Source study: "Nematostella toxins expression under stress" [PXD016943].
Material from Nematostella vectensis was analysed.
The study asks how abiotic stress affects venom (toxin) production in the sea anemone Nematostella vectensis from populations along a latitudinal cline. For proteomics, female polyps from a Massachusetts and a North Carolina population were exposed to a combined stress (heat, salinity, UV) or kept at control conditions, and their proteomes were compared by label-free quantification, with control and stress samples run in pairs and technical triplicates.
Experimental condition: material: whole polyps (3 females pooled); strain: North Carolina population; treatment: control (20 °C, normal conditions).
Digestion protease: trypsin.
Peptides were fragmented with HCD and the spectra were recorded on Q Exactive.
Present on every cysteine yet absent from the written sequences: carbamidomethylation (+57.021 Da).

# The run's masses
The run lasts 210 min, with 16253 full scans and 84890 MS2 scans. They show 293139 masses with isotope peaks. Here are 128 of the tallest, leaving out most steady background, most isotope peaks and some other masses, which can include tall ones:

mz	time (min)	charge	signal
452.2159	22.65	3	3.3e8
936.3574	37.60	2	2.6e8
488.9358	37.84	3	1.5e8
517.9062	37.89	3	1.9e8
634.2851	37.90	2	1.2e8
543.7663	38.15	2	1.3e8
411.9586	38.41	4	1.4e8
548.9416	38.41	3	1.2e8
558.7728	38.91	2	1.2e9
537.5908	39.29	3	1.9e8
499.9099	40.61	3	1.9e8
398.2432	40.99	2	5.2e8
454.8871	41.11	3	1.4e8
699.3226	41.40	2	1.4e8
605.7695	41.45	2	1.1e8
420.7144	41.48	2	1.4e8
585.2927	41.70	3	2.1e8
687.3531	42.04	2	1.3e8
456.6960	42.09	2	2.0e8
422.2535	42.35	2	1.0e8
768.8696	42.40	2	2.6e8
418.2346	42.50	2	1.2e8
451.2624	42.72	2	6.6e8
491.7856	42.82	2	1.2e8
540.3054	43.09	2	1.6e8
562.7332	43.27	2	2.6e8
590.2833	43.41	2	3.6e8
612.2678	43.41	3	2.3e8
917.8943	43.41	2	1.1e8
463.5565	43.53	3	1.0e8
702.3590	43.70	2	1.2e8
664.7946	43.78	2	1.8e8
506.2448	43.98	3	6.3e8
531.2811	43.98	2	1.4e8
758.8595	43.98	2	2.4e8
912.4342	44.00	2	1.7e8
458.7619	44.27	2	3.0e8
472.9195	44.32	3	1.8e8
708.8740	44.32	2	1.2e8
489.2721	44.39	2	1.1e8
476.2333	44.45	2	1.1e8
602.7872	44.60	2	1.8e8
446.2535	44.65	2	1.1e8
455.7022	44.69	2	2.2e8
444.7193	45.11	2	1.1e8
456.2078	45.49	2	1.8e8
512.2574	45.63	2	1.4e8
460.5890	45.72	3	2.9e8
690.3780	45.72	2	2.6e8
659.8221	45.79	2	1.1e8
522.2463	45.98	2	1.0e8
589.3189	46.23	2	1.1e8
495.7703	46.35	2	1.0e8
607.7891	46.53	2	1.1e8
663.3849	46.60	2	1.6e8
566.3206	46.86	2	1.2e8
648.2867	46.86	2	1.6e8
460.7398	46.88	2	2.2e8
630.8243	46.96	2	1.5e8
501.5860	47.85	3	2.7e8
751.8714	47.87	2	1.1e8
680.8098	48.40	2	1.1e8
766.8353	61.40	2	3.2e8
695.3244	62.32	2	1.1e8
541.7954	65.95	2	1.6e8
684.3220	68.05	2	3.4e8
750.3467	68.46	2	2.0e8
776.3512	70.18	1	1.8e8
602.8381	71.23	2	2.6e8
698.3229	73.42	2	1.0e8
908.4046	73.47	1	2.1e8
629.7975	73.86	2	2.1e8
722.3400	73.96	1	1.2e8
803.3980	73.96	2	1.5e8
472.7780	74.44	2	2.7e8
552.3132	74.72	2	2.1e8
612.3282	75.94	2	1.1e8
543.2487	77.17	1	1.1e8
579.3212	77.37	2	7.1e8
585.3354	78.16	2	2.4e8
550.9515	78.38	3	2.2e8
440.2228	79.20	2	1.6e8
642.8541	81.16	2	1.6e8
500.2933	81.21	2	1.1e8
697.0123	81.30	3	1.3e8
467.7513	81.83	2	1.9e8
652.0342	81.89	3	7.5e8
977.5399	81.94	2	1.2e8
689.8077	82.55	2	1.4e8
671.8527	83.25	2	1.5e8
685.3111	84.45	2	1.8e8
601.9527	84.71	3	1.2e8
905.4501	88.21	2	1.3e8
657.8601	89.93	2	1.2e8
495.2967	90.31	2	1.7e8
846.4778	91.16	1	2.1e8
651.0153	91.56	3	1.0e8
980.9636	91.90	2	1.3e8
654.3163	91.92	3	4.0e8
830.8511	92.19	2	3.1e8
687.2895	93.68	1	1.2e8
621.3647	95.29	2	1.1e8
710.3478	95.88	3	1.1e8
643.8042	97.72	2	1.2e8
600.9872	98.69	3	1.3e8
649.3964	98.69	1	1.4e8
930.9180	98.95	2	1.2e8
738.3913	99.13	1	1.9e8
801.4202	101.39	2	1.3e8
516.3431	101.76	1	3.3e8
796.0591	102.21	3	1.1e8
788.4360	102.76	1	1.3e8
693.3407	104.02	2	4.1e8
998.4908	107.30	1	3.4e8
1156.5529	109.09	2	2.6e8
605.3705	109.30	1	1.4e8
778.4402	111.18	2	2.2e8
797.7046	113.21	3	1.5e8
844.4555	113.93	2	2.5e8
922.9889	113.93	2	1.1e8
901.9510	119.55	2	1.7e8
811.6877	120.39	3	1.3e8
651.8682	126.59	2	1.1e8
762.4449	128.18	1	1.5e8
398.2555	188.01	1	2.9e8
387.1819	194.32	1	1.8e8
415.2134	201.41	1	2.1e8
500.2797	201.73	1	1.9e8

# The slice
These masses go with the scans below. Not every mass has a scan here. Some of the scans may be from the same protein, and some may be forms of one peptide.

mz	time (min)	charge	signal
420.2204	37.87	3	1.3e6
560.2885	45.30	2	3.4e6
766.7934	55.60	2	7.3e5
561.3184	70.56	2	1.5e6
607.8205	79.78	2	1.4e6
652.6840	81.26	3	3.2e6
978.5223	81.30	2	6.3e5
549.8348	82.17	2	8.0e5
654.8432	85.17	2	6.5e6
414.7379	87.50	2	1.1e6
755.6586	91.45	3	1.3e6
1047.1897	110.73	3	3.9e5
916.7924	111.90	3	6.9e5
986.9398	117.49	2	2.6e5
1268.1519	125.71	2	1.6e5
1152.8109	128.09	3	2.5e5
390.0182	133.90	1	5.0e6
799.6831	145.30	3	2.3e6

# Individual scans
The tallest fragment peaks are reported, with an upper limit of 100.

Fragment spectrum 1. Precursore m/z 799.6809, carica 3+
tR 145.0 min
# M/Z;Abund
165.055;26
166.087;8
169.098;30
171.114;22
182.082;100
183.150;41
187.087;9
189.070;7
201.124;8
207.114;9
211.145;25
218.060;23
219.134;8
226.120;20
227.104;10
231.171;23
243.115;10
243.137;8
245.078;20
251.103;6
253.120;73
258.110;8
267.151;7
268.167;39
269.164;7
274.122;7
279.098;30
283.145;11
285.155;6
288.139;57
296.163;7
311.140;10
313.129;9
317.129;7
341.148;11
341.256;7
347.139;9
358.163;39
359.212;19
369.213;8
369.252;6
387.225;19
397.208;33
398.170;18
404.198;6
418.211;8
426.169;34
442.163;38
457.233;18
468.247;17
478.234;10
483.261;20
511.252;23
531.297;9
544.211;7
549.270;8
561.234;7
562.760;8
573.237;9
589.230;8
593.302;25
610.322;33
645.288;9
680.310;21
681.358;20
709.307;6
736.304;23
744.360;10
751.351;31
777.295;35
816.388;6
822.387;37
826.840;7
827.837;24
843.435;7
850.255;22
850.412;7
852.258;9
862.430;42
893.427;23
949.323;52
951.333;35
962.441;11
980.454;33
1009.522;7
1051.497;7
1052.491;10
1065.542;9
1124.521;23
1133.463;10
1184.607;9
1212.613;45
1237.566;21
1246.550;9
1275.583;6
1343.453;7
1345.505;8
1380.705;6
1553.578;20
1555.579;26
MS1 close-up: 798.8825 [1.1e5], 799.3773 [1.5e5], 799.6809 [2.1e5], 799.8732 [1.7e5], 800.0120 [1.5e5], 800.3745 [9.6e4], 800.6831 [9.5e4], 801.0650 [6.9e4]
Sequences that fit: no reliable match

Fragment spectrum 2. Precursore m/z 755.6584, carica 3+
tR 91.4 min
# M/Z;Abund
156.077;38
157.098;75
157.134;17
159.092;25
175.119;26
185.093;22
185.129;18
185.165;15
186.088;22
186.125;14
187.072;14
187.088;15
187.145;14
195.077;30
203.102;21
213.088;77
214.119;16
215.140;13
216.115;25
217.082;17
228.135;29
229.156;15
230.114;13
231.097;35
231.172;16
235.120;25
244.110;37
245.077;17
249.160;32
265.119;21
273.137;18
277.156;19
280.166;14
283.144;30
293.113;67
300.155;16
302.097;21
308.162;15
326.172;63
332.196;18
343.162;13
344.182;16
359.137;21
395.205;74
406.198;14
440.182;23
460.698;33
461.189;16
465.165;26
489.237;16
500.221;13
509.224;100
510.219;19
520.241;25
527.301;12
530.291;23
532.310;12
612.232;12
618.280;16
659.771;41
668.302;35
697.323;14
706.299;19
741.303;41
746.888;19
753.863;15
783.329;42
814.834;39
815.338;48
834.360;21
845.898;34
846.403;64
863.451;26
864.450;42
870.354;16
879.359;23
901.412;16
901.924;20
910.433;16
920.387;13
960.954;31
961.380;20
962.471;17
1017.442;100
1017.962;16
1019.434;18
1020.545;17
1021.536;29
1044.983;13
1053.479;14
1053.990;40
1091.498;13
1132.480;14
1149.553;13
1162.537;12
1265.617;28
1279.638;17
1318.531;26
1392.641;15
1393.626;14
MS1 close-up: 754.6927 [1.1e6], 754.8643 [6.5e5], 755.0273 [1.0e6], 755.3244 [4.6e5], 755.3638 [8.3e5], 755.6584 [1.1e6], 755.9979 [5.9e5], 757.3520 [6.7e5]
Sequences that fit:
- ETLYEFYGEDPHDSADYGR with an M+1 precursor, 99%
Peak annotations: y1 (175.119), a2 (203.102), b2-H2O (213.088), b2 (231.097), internal GED (302.097), b3-H2O (326.172), b3 (344.182), y3 (395.205), internal LYE (406.198), internal YEF (440.182), y8++ (460.698), internal YGED (465.165), b4-H2O (489.237), y9-H2O++ (500.221), y9++ (509.224), b5-H2O (618.280), y12++ (659.771), y6 (668.302), y7 (783.329), y14++ (814.834), y14++ M+1 (815.338), y15-H2O++ (870.354), y15++ (879.359), y8 (920.387), y9 (1017.442), b9 (1132.480), y12 (1318.531)

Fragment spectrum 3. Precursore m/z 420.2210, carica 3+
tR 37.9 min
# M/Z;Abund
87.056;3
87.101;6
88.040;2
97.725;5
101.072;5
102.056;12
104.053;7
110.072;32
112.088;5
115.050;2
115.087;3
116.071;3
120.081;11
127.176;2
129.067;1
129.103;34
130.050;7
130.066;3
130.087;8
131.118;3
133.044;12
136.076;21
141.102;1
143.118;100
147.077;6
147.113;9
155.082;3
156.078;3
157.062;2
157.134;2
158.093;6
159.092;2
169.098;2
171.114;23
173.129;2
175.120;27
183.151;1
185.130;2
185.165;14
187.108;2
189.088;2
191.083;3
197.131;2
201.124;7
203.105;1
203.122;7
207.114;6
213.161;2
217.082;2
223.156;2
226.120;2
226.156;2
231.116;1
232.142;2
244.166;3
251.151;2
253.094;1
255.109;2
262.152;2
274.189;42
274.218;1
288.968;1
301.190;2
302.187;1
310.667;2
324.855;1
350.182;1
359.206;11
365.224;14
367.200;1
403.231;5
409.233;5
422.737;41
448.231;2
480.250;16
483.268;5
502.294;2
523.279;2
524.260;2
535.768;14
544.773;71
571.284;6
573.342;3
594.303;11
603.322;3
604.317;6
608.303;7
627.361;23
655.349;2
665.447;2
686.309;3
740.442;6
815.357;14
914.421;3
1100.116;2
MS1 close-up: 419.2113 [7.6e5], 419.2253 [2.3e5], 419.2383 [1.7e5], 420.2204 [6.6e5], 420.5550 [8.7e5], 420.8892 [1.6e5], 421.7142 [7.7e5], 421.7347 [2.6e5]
Sequences that fit:
- AVEDDRAVEVR, 99%
Peak annotations: immonium D (88.040), immonium E (102.056), immonium R-NH3 (112.088), a2 (143.118), y1-NH3 (158.093), b2 (171.114), y1 (175.120), y2 (274.189), y6++ (365.224), y3 (403.231), y7++ (422.737), y8++ (480.250), y9-H2O++ (535.768), y9++ (544.773), y5 (573.342), y10++ (594.303), b6 (686.309)

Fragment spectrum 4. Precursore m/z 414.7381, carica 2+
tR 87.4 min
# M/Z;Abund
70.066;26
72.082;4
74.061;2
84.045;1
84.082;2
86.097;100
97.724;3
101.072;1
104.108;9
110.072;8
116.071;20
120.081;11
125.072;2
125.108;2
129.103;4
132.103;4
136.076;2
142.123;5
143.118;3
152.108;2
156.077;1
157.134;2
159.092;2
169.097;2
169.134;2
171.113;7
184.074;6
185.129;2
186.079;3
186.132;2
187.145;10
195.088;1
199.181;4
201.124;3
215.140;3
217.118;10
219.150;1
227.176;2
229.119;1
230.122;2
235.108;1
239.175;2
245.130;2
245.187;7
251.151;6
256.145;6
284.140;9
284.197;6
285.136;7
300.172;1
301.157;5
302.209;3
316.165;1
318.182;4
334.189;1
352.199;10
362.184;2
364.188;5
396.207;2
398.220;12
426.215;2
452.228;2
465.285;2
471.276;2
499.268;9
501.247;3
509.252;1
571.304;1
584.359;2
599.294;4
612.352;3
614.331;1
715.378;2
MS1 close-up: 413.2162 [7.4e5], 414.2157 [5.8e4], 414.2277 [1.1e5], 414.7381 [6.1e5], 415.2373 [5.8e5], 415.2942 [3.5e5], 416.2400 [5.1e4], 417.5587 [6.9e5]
Sequences that fit:
- LSYIHVP, 75%
- none of these, 25%
Peak annotations: immonium P (70.066), immonium V (72.082), immonium L/I (86.097), immonium H (110.072), y1 (116.071), immonium Y (136.076), b2 (201.124), y2 (215.140), internal IH (251.151), y3-H2O (334.189), y3 (352.199), b3 (364.188), y4 (465.285), internal SYIH (501.247), b5 (614.331), y6 (715.378)

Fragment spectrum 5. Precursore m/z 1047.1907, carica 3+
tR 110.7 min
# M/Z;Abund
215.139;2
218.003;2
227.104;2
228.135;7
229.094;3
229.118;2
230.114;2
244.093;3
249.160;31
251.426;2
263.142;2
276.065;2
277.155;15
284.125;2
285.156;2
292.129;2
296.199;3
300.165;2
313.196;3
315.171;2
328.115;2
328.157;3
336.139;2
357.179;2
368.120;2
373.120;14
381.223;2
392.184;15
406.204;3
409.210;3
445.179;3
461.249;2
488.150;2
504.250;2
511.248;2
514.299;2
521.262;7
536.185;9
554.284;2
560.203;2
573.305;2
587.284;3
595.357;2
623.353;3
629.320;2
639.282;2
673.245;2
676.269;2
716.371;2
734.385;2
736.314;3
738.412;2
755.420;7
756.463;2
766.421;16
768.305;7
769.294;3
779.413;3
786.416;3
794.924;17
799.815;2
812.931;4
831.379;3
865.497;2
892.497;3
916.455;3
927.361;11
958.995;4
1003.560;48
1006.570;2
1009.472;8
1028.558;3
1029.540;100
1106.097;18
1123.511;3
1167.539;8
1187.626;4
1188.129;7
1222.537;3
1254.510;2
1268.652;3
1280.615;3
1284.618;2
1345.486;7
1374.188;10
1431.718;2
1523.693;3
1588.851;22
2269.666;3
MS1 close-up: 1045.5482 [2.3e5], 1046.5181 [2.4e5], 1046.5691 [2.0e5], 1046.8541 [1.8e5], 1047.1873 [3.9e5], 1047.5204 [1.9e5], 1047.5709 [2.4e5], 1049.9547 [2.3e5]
Sequences that fit:
- YLDPDCYPVVNGGVPETQQLLNQKFDK with an M+2 precursor, 70%
- YLDPDCYPVVN[Deamidated]GGVPETQQLLNQKFDK with an M+1 precursor, 20%
Peak annotations under the best match: internal NGG (229.094), a2 (249.160), b2 (277.155), internal PVV (296.199), internal DPD (328.115), internal PDC (373.120), b3 (392.184), y3 (409.210), internal DPDC (488.150), internal PDCY (536.185), y6 (779.413), y13-NH3++ (786.416), y13++ (794.924), y7 (892.497), b7 (927.361), y20++ (1106.097), y21++ (1187.626), y21++ M+1 (1188.129), b10 (1222.537), y13 (1588.851)

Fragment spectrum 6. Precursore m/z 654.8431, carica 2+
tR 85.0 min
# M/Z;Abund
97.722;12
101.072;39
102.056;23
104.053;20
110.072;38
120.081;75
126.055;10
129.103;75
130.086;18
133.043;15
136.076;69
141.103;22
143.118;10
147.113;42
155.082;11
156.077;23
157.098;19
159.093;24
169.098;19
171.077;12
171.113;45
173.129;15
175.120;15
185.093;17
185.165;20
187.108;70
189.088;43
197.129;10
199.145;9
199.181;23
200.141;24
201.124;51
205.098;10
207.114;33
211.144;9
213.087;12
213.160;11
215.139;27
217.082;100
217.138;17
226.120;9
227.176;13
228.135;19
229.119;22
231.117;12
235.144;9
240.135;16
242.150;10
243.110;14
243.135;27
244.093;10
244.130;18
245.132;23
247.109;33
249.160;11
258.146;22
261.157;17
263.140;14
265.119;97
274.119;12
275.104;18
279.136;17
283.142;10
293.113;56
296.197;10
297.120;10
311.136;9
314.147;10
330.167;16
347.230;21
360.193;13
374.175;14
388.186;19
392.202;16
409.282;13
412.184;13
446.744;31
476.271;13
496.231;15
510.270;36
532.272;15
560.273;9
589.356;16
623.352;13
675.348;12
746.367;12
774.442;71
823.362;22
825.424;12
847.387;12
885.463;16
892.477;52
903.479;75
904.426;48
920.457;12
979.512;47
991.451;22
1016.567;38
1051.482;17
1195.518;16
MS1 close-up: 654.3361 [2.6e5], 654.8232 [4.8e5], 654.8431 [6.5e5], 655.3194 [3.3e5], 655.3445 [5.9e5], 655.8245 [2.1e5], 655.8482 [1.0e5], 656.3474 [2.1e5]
Sequences that fit:
- SEISPADYIVSK, 50%
- none of these, 50%
Peak annotations: immonium E (102.056), y1-H2O (129.103), y1-NH3 (130.086), immonium Y (136.076), y1 (147.113), a2 (189.088), b2 (217.082), b3 (330.167), y8++ (446.744), y8 (892.477), y9 (979.512)

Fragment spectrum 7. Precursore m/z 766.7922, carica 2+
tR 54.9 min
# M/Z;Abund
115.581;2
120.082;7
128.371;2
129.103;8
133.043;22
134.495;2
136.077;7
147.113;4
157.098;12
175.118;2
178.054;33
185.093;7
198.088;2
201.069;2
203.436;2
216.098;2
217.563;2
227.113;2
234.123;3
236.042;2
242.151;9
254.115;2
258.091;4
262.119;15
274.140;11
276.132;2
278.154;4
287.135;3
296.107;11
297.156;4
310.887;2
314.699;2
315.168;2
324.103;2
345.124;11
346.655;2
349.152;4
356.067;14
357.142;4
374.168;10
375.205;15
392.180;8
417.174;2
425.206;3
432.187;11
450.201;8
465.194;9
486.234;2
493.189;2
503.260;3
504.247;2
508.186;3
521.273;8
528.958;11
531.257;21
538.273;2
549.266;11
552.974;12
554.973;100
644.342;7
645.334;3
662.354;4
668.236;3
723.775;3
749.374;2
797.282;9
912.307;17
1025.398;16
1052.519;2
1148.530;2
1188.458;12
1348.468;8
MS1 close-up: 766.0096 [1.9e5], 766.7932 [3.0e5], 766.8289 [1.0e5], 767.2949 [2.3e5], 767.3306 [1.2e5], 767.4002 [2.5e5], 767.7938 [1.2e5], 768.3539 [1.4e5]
Sequences that fit:
- SPCYIDEDCDMK, 99%
Peak annotations: y1-H2O (129.103), immonium C(cam) (133.043), immonium Y (136.077), y1 (147.113), a2 (157.098), b2 (185.093), y2 (278.154), b3 (345.124), internal YID (392.180), b4 (508.186), y5 (668.236), y6 (797.282), y7 (912.307), y8 (1025.398), y9 (1188.458), y10 (1348.468)

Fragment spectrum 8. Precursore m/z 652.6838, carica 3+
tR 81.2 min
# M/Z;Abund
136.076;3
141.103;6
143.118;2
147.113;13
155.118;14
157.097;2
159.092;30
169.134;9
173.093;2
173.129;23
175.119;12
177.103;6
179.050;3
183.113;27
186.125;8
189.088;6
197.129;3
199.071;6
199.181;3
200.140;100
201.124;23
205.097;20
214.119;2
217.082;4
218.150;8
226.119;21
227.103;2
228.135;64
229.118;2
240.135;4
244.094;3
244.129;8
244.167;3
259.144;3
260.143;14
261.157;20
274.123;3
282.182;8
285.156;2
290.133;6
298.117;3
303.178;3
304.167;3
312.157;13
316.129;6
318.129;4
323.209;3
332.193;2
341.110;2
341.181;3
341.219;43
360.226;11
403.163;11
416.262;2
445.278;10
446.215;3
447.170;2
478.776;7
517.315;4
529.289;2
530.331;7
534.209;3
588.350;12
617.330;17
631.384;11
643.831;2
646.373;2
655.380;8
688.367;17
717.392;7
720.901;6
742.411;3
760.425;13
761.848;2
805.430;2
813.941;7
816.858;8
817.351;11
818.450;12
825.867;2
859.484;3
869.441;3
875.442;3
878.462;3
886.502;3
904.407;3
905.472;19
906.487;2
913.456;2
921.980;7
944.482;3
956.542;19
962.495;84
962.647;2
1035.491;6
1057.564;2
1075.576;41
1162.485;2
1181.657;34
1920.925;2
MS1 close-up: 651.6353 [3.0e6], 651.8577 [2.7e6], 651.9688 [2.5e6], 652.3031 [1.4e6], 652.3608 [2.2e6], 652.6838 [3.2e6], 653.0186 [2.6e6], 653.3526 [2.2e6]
Sequences that fit:
- LSEWMKPQPVETGIVNK, 99%
Peak annotations: y1 (147.113), immonium W (159.092), a2 (173.129), b2-H2O (183.113), b2 (201.124), y2-NH3 (244.129), y2 (261.157), b3-H2O (312.157), y3 (360.226), internal SEW (403.163), internal EWM (447.170), y9++ (478.776), y5 (530.331), y6 (631.384), y12-H2O++ (646.373), y12++ (655.380), y13++ (720.901), y7-H2O (742.411), y7 (760.425), y14-NH3++ (805.430), y14++ (813.941), y8 (859.484), y15++ (878.462), b16++ (905.472), y16-NH3++ (913.456), y16++ (921.980), y9 (956.542), y11 (1181.657)
Further peaks fit a co-eluting peptide: NLLGSTEATLQR/2 at m/z 651.86, with y1 (175.119), b2 (228.135), y2 (303.178), b3 (341.219), y3 (416.262), y4 (517.315), y5 (588.350), y6 (717.392), y9 (962.495), y10 (1075.576)

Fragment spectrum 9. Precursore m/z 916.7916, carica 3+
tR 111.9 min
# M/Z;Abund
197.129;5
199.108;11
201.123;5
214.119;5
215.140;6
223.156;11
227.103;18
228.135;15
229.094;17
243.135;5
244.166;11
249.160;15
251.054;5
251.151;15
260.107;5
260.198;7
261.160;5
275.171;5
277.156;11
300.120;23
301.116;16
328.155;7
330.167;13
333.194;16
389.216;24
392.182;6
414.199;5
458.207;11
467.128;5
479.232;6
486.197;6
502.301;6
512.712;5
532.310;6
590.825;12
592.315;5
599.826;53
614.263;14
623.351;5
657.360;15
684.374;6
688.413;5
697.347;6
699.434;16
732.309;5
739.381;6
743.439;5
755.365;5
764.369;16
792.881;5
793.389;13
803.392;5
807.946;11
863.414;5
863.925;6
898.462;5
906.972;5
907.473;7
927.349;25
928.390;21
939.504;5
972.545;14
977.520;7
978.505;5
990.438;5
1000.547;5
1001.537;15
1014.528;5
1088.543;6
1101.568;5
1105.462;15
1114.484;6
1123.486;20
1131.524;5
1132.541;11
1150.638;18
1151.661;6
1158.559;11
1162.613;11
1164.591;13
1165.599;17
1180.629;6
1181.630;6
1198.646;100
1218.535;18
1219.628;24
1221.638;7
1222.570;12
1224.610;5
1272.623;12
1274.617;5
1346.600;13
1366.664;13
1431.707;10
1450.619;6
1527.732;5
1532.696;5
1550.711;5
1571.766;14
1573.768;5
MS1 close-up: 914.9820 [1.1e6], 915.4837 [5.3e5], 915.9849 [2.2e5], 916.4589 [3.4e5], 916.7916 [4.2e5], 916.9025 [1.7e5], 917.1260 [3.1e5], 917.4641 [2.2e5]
Sequences that fit:
- YLDPDCYPVVNGGVPETQQLLNQK with an M+1 precursor, 85%
- none of these, 15%
Peak annotations: internal GGV (214.119), internal NGG (229.094), y4-NH3++ (243.135), a2 (249.160), y2 (275.171), b2 (277.156), y3 (389.216), b3 (392.182), y4 (502.301), y10-H2O++ (590.825), y10++ (599.826), y6 (743.439), b7 (927.349), y8 (972.545), b9-H2O (1105.462), b9 (1123.486), y10-H2O (1180.629), y10-NH3 (1181.630), y10 (1198.646), b13 (1450.619), b14-NH3 (1532.696)

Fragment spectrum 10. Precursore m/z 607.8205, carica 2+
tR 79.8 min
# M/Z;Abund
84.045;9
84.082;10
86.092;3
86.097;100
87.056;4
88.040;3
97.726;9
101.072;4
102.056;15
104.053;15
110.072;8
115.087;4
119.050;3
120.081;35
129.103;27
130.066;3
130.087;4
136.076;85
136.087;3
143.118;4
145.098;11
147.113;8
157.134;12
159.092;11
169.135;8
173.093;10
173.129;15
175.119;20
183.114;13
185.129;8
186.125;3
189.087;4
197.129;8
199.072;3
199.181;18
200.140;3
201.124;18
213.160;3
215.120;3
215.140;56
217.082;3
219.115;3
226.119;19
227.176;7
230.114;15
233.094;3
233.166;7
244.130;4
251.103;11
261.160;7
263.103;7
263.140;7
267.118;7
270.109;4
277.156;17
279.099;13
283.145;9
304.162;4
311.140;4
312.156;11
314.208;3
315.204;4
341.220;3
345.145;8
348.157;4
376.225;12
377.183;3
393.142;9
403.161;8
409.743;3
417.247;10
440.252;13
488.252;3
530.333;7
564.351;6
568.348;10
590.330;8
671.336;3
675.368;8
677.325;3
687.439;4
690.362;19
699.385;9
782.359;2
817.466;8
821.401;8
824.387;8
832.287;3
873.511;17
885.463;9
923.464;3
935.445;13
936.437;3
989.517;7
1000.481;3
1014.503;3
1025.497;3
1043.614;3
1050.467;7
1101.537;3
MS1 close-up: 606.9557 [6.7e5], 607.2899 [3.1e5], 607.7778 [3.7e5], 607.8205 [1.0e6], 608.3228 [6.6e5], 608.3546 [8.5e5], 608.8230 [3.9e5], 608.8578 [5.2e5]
Relative to scan 8, this peptide measures about 741.40 Da lighter. The peaks in common include that scan's b2. Moved by the same mass: scan 8's y9 to 215.140 (y2 here), y11 to 440.252 (y4 here).
Sequences that fit:
- LSEWMKPQPV, 99%
Peak annotations: immonium E-H2O (84.045), immonium K-NH3 (84.082), immonium L/I (86.097), immonium Q (101.072), immonium E (102.056), immonium M (104.053), immonium W (159.092), a2 (173.129), b2-H2O (183.114), y2-H2O (197.129), b2 (201.124), y2 (215.140), b3-H2O (312.156), internal SEW (403.161), y4 (440.252), y5 (568.348), y6 (699.385), y7 (885.463), b8 (1000.481), y8 (1014.503), y9 (1101.537)

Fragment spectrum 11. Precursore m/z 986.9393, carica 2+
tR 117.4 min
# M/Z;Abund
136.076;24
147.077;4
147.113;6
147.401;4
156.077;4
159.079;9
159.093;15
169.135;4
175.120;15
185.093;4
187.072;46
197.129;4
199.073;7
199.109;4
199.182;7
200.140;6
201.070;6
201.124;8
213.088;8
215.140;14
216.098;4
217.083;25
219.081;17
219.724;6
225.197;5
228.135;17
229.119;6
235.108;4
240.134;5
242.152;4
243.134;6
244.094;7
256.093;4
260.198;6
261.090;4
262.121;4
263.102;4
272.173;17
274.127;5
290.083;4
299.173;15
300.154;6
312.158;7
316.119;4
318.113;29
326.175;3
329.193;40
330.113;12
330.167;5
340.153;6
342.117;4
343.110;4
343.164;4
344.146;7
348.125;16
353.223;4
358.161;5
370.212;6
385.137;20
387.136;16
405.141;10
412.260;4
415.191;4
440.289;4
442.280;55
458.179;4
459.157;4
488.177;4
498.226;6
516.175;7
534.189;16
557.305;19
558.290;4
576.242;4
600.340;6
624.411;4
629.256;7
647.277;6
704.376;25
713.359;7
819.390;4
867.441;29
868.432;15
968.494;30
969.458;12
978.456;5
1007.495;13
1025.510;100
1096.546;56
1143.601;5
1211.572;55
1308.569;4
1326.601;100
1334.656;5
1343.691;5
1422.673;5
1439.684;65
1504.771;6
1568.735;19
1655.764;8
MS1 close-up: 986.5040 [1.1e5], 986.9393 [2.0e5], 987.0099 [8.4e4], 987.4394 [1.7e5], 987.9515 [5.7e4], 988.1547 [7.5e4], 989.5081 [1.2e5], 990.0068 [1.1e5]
Sequences that fit:
- GEMSELDDAGTYFDLGPR, 99%
Peak annotations: immonium Y (136.076), a2 (159.079), y1 (175.120), b2 (187.072), internal SE-H2O (199.073), internal MS-H2O (201.070), internal LD-CO (201.124), internal EL-CO (215.140), internal SE (217.083), internal MS (219.081), internal LD (229.119), internal FD-CO (235.108), internal EL (243.134), internal DAG (244.094), internal EM (261.090), internal FD (263.102), y2 (272.173), internal SEL-H2O (312.158), b3 (318.113), y3 (329.193), internal EMS-H2O (330.113), internal SEL (330.167), internal ELD-H2O (340.153), internal LDD (344.146), internal EMS (348.125), internal ELD (358.161), b4-H2O (387.136), y4 (442.280), b5-H2O (516.175), b5 (534.189), y5 (557.305), b6-H2O (629.256), b6 (647.277), y6 (704.376), y7 (867.441), y8 (968.494), y9-H2O (1007.495), y9 (1025.510), y10 (1096.546), y11 (1211.572), y12 (1326.601), y13 (1439.684), y14 (1568.735), y15 (1655.764)

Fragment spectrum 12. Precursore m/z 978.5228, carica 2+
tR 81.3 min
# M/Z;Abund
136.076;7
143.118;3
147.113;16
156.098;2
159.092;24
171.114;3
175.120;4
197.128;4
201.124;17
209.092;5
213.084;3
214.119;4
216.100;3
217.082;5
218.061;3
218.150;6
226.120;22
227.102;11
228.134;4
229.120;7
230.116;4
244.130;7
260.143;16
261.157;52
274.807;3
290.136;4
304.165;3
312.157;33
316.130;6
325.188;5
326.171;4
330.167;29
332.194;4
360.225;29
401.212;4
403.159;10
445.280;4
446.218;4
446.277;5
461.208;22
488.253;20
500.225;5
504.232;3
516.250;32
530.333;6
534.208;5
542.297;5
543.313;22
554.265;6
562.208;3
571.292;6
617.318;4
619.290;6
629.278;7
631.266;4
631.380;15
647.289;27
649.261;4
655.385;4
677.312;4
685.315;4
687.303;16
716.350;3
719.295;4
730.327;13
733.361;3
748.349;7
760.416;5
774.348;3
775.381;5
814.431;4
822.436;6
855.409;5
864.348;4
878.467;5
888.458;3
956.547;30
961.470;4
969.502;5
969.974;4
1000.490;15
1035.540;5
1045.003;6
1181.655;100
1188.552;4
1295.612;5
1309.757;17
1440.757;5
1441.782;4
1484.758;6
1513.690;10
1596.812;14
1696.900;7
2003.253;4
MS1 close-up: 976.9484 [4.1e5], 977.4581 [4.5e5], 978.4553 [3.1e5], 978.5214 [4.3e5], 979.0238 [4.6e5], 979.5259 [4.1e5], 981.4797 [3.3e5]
Same neutral mass as scan 8, at another charge and at about the same time. Recurring here: that scan's y3, y5, y6, y7, y9, y11, y12++ and y15++.
Sequences that fit:
- LSEWMKPQPVETGIVNK, 99%
Peak annotations: internal GI-CO (143.118), y1 (147.113), immonium W (159.092), internal GI (171.114), internal PV (197.128), b2 (201.124), internal VN (214.119), internal SE (217.082), internal PQ (226.120), internal VE (229.120), y2-NH3 (244.130), internal MK (260.143), y2 (261.157), b3-H2O (312.157), internal EW (316.130), internal QPV (325.188), internal PVE (326.171), b3 (330.167), y3 (360.225), a4 (488.253), b4 (516.250), y5 (530.333), internal SEWM (534.208), a5 (619.290), b5-H2O (629.278), y6 (631.380), b5 (647.289), y12++ (655.385), b13-H2O++ (733.361), y7 (760.416), b6 (775.381), b7-NH3 (855.409), y15++ (878.467), y9 (956.547), precursor-H2O++ (969.502), b8 (1000.490), y11 (1181.655), y12 (1309.757), b14 (1596.812)

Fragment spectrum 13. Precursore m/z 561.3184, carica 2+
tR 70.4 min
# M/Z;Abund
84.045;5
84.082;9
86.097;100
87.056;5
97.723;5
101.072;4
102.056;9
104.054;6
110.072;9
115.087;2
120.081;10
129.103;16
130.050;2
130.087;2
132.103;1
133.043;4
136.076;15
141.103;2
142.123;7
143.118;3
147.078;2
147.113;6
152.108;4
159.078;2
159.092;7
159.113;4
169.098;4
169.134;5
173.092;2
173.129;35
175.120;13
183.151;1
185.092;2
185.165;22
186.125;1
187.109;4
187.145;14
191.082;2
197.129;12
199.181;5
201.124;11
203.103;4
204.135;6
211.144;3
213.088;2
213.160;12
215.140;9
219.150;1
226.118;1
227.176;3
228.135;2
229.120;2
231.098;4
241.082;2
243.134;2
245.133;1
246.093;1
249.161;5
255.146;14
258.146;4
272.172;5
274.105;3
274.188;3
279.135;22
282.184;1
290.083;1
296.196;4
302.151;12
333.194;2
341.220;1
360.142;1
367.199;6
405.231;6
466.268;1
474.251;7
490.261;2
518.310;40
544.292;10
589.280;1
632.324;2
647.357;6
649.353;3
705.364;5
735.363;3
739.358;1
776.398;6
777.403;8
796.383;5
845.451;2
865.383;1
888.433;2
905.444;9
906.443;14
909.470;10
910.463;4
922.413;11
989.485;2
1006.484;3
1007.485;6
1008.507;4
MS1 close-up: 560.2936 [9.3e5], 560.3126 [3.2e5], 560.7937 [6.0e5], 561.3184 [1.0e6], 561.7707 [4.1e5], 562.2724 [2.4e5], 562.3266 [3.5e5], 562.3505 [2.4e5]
Sequences that fit:
- IVIGDSAVYGK, 99%
Peak annotations: immonium K-NH3 (84.082), immonium L/I (86.097), y1-H2O (129.103), y1-NH3 (130.087), immonium Y (136.076), y1 (147.113), a2 (185.165), y2-H2O (186.125), y2-NH3 (187.109), y2 (204.135), b2 (213.160), internal SAV (258.146), internal DSA (274.105), y3 (367.199), y4 (466.268), y7 (739.358), y8 (796.383), y9 (909.470)

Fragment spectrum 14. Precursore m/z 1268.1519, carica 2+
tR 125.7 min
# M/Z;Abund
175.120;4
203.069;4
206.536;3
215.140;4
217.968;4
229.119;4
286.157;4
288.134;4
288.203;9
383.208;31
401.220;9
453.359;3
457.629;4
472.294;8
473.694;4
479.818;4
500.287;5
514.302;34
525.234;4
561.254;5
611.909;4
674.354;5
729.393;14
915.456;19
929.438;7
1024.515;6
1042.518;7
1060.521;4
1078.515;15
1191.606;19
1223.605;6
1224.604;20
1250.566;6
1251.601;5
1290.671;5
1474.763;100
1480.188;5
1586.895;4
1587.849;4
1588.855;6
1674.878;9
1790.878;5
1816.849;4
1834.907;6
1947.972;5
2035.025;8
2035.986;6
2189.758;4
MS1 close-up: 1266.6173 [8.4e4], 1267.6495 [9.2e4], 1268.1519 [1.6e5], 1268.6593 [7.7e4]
Sequences that fit:
- ITWVSGTDSLPSVLYGESQPEIR with an M+1 precursor, 99%
Peak annotations: y1 (175.120), internal DS (203.069), b2 (215.140), internal WV (286.157), internal TW (288.134), y2 (288.203), b3-H2O (383.208), b3 (401.220), a4 (472.294), b4 (500.287), y4 (514.302), y6 (729.393), y8 (915.456), b9-H2O (929.438), b10-H2O (1042.518), y9 (1078.515), y10 (1191.606), y11 (1290.671), y13 (1474.763), y14 (1587.849), y14 M+1 (1588.855), y15 (1674.878), y18 (1947.972), y19 (2035.025)

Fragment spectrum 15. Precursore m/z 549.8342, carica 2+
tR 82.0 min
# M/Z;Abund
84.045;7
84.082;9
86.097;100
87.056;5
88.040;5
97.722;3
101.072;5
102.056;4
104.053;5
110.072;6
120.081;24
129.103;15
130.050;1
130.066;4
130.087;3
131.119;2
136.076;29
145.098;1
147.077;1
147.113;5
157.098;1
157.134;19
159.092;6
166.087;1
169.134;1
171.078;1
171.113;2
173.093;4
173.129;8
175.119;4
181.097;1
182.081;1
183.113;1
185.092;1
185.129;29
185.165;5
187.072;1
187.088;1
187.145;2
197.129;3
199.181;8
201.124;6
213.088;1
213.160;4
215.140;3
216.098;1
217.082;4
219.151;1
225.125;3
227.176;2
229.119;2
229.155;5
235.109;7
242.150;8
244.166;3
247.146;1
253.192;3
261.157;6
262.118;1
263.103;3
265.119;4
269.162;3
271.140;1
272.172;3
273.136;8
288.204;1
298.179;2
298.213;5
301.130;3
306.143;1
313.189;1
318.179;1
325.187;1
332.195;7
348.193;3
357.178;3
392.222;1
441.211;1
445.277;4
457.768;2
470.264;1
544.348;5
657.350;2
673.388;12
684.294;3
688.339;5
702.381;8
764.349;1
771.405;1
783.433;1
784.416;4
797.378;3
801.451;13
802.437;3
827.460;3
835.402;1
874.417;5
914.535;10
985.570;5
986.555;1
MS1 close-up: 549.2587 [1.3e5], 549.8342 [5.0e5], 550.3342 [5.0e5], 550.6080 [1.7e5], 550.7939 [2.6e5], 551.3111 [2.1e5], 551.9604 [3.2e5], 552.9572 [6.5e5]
Sequences that fit:
- LALQEVIANK, 99%
Peak annotations: immonium E-H2O (84.045), immonium K-NH3 (84.082), immonium L/I (86.097), immonium N (87.056), immonium Q (101.072), immonium E (102.056), y1-H2O (129.103), y1-NH3 (130.087), y1 (147.113), a2 (157.134), b2 (185.129), internal VI-CO (185.165), internal EV-CO (201.124), internal VI (213.160), internal EV (229.119), internal LQ (242.150), y2 (261.157), b3 (298.213), internal ALQ (313.189), y3 (332.195), internal QEV (357.178), y7-H2O++ (392.222), y4 (445.277), y8++ (457.768), internal LQEV (470.264), y5 (544.348), y6 (673.388), y7-H2O (783.433), y7-NH3 (784.416), y7 (801.451), y8 (914.535), y9 (985.570)

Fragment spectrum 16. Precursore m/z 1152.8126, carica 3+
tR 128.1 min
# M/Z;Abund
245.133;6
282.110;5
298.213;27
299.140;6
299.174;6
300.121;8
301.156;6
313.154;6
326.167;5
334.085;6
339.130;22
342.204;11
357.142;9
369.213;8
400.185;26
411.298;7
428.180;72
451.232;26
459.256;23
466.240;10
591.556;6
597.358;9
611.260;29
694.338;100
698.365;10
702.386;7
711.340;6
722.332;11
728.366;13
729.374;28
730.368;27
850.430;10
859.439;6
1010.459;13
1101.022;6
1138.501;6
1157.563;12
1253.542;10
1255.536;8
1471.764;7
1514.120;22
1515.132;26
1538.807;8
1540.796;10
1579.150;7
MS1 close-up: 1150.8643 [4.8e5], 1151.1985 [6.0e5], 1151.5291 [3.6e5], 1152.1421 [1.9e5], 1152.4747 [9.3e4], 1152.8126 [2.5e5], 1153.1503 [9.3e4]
Sequences that fit:
- DPSGAPGDGFHPWWGDFGDDSGGECGVPMYQR with an M+3 precursor, 90%
Peak annotations: b3-H2O (282.110), b3 (300.121), internal PSGA (313.154), b4-H2O (339.130), b4 (357.142), a5 (400.185), b5 (428.180), y3 (466.240), internal PGDGFH (611.260), y5 (694.338), y7 (850.430), y8 (1010.459), y11 (1253.542)

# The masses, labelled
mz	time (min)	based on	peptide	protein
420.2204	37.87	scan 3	AVEDDRAVEVR	Acyl-CoA synthetase family member 2, mitochondrial (A7SYF0)
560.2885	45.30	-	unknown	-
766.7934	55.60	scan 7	SPCYIDEDCDMK	Aldehyde dehydrogenase domain-containing protein (A7SFM8)
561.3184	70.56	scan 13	IVIGDSAVYGK	Protein DD3-3 (A7SJ97)
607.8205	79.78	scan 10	LSEWMKPQPV	Aldehyde dehydrogenase domain-containing protein (A7SFM8)
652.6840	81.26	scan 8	LSEWMKPQPVETGIVNK	Aldehyde dehydrogenase domain-containing protein (A7SFM8)
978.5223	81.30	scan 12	LSEWMKPQPVETGIVNK	Aldehyde dehydrogenase domain-containing protein (A7SFM8)
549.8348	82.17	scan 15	LALQEVIANK	Purple acid phosphatase (A7SXA0)
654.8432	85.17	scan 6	SEISPADYIVSK (uncertain)	Purple acid phosphatase (A7SXA0), if the peptide is right
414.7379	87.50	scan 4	LSYIHVP (uncertain)	Acyl-CoA synthetase family member 2, mitochondrial (A7SYF0), if the peptide is right
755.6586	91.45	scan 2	ETLYEFYGEDPHDSADYGR with an M+1 precursor	Aldehyde dehydrogenase domain-containing protein (A7SFM8)
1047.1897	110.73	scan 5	YLDPDCYPVVNGGVPETQQLLNQKFDK with an M+2 precursor (uncertain)	Aldehyde dehydrogenase domain-containing protein (A7SFM8)
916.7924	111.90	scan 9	YLDPDCYPVVNGGVPETQQLLNQK with an M+1 precursor	Aldehyde dehydrogenase domain-containing protein (A7SFM8)
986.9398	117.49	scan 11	GEMSELDDAGTYFDLGPR	Protein DD3-3 (A7SJ97)
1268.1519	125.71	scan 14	ITWVSGTDSLPSVLYGESQPEIR with an M+1 precursor	Purple acid phosphatase (A7SXA0)
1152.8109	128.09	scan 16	DPSGAPGDGFHPWWGDFGDDSGGECGVPMYQR with an M+3 precursor	Purple acid phosphatase (A7SXA0)
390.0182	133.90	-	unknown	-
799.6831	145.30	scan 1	unknown	-

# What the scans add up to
- Scans 2, 5, 7, 8, 9, 10 and 12: 6 peptides of Aldehyde dehydrogenase domain-containing protein (NEMVEDRAFT_v1g170078, A7SFM8). These scans cover residues 82-98, 161-187, 219-230 and 270-288 of its 490 residues.
- Scans 11 and 13: 2 peptides of Protein DD3-3 (NEMVEDRAFT_v1g190366, A7SJ97). These scans cover residues 534-551 and 578-588 of its 771 residues.
- Scans 14, 15 and 16: 3 peptides of Purple acid phosphatase (NEMVEDRAFT_v1g136508, A7SXA0). These scans cover residues 116-138, 252-261 and 315-346 of its 529 residues. Scan 6 may belong here too.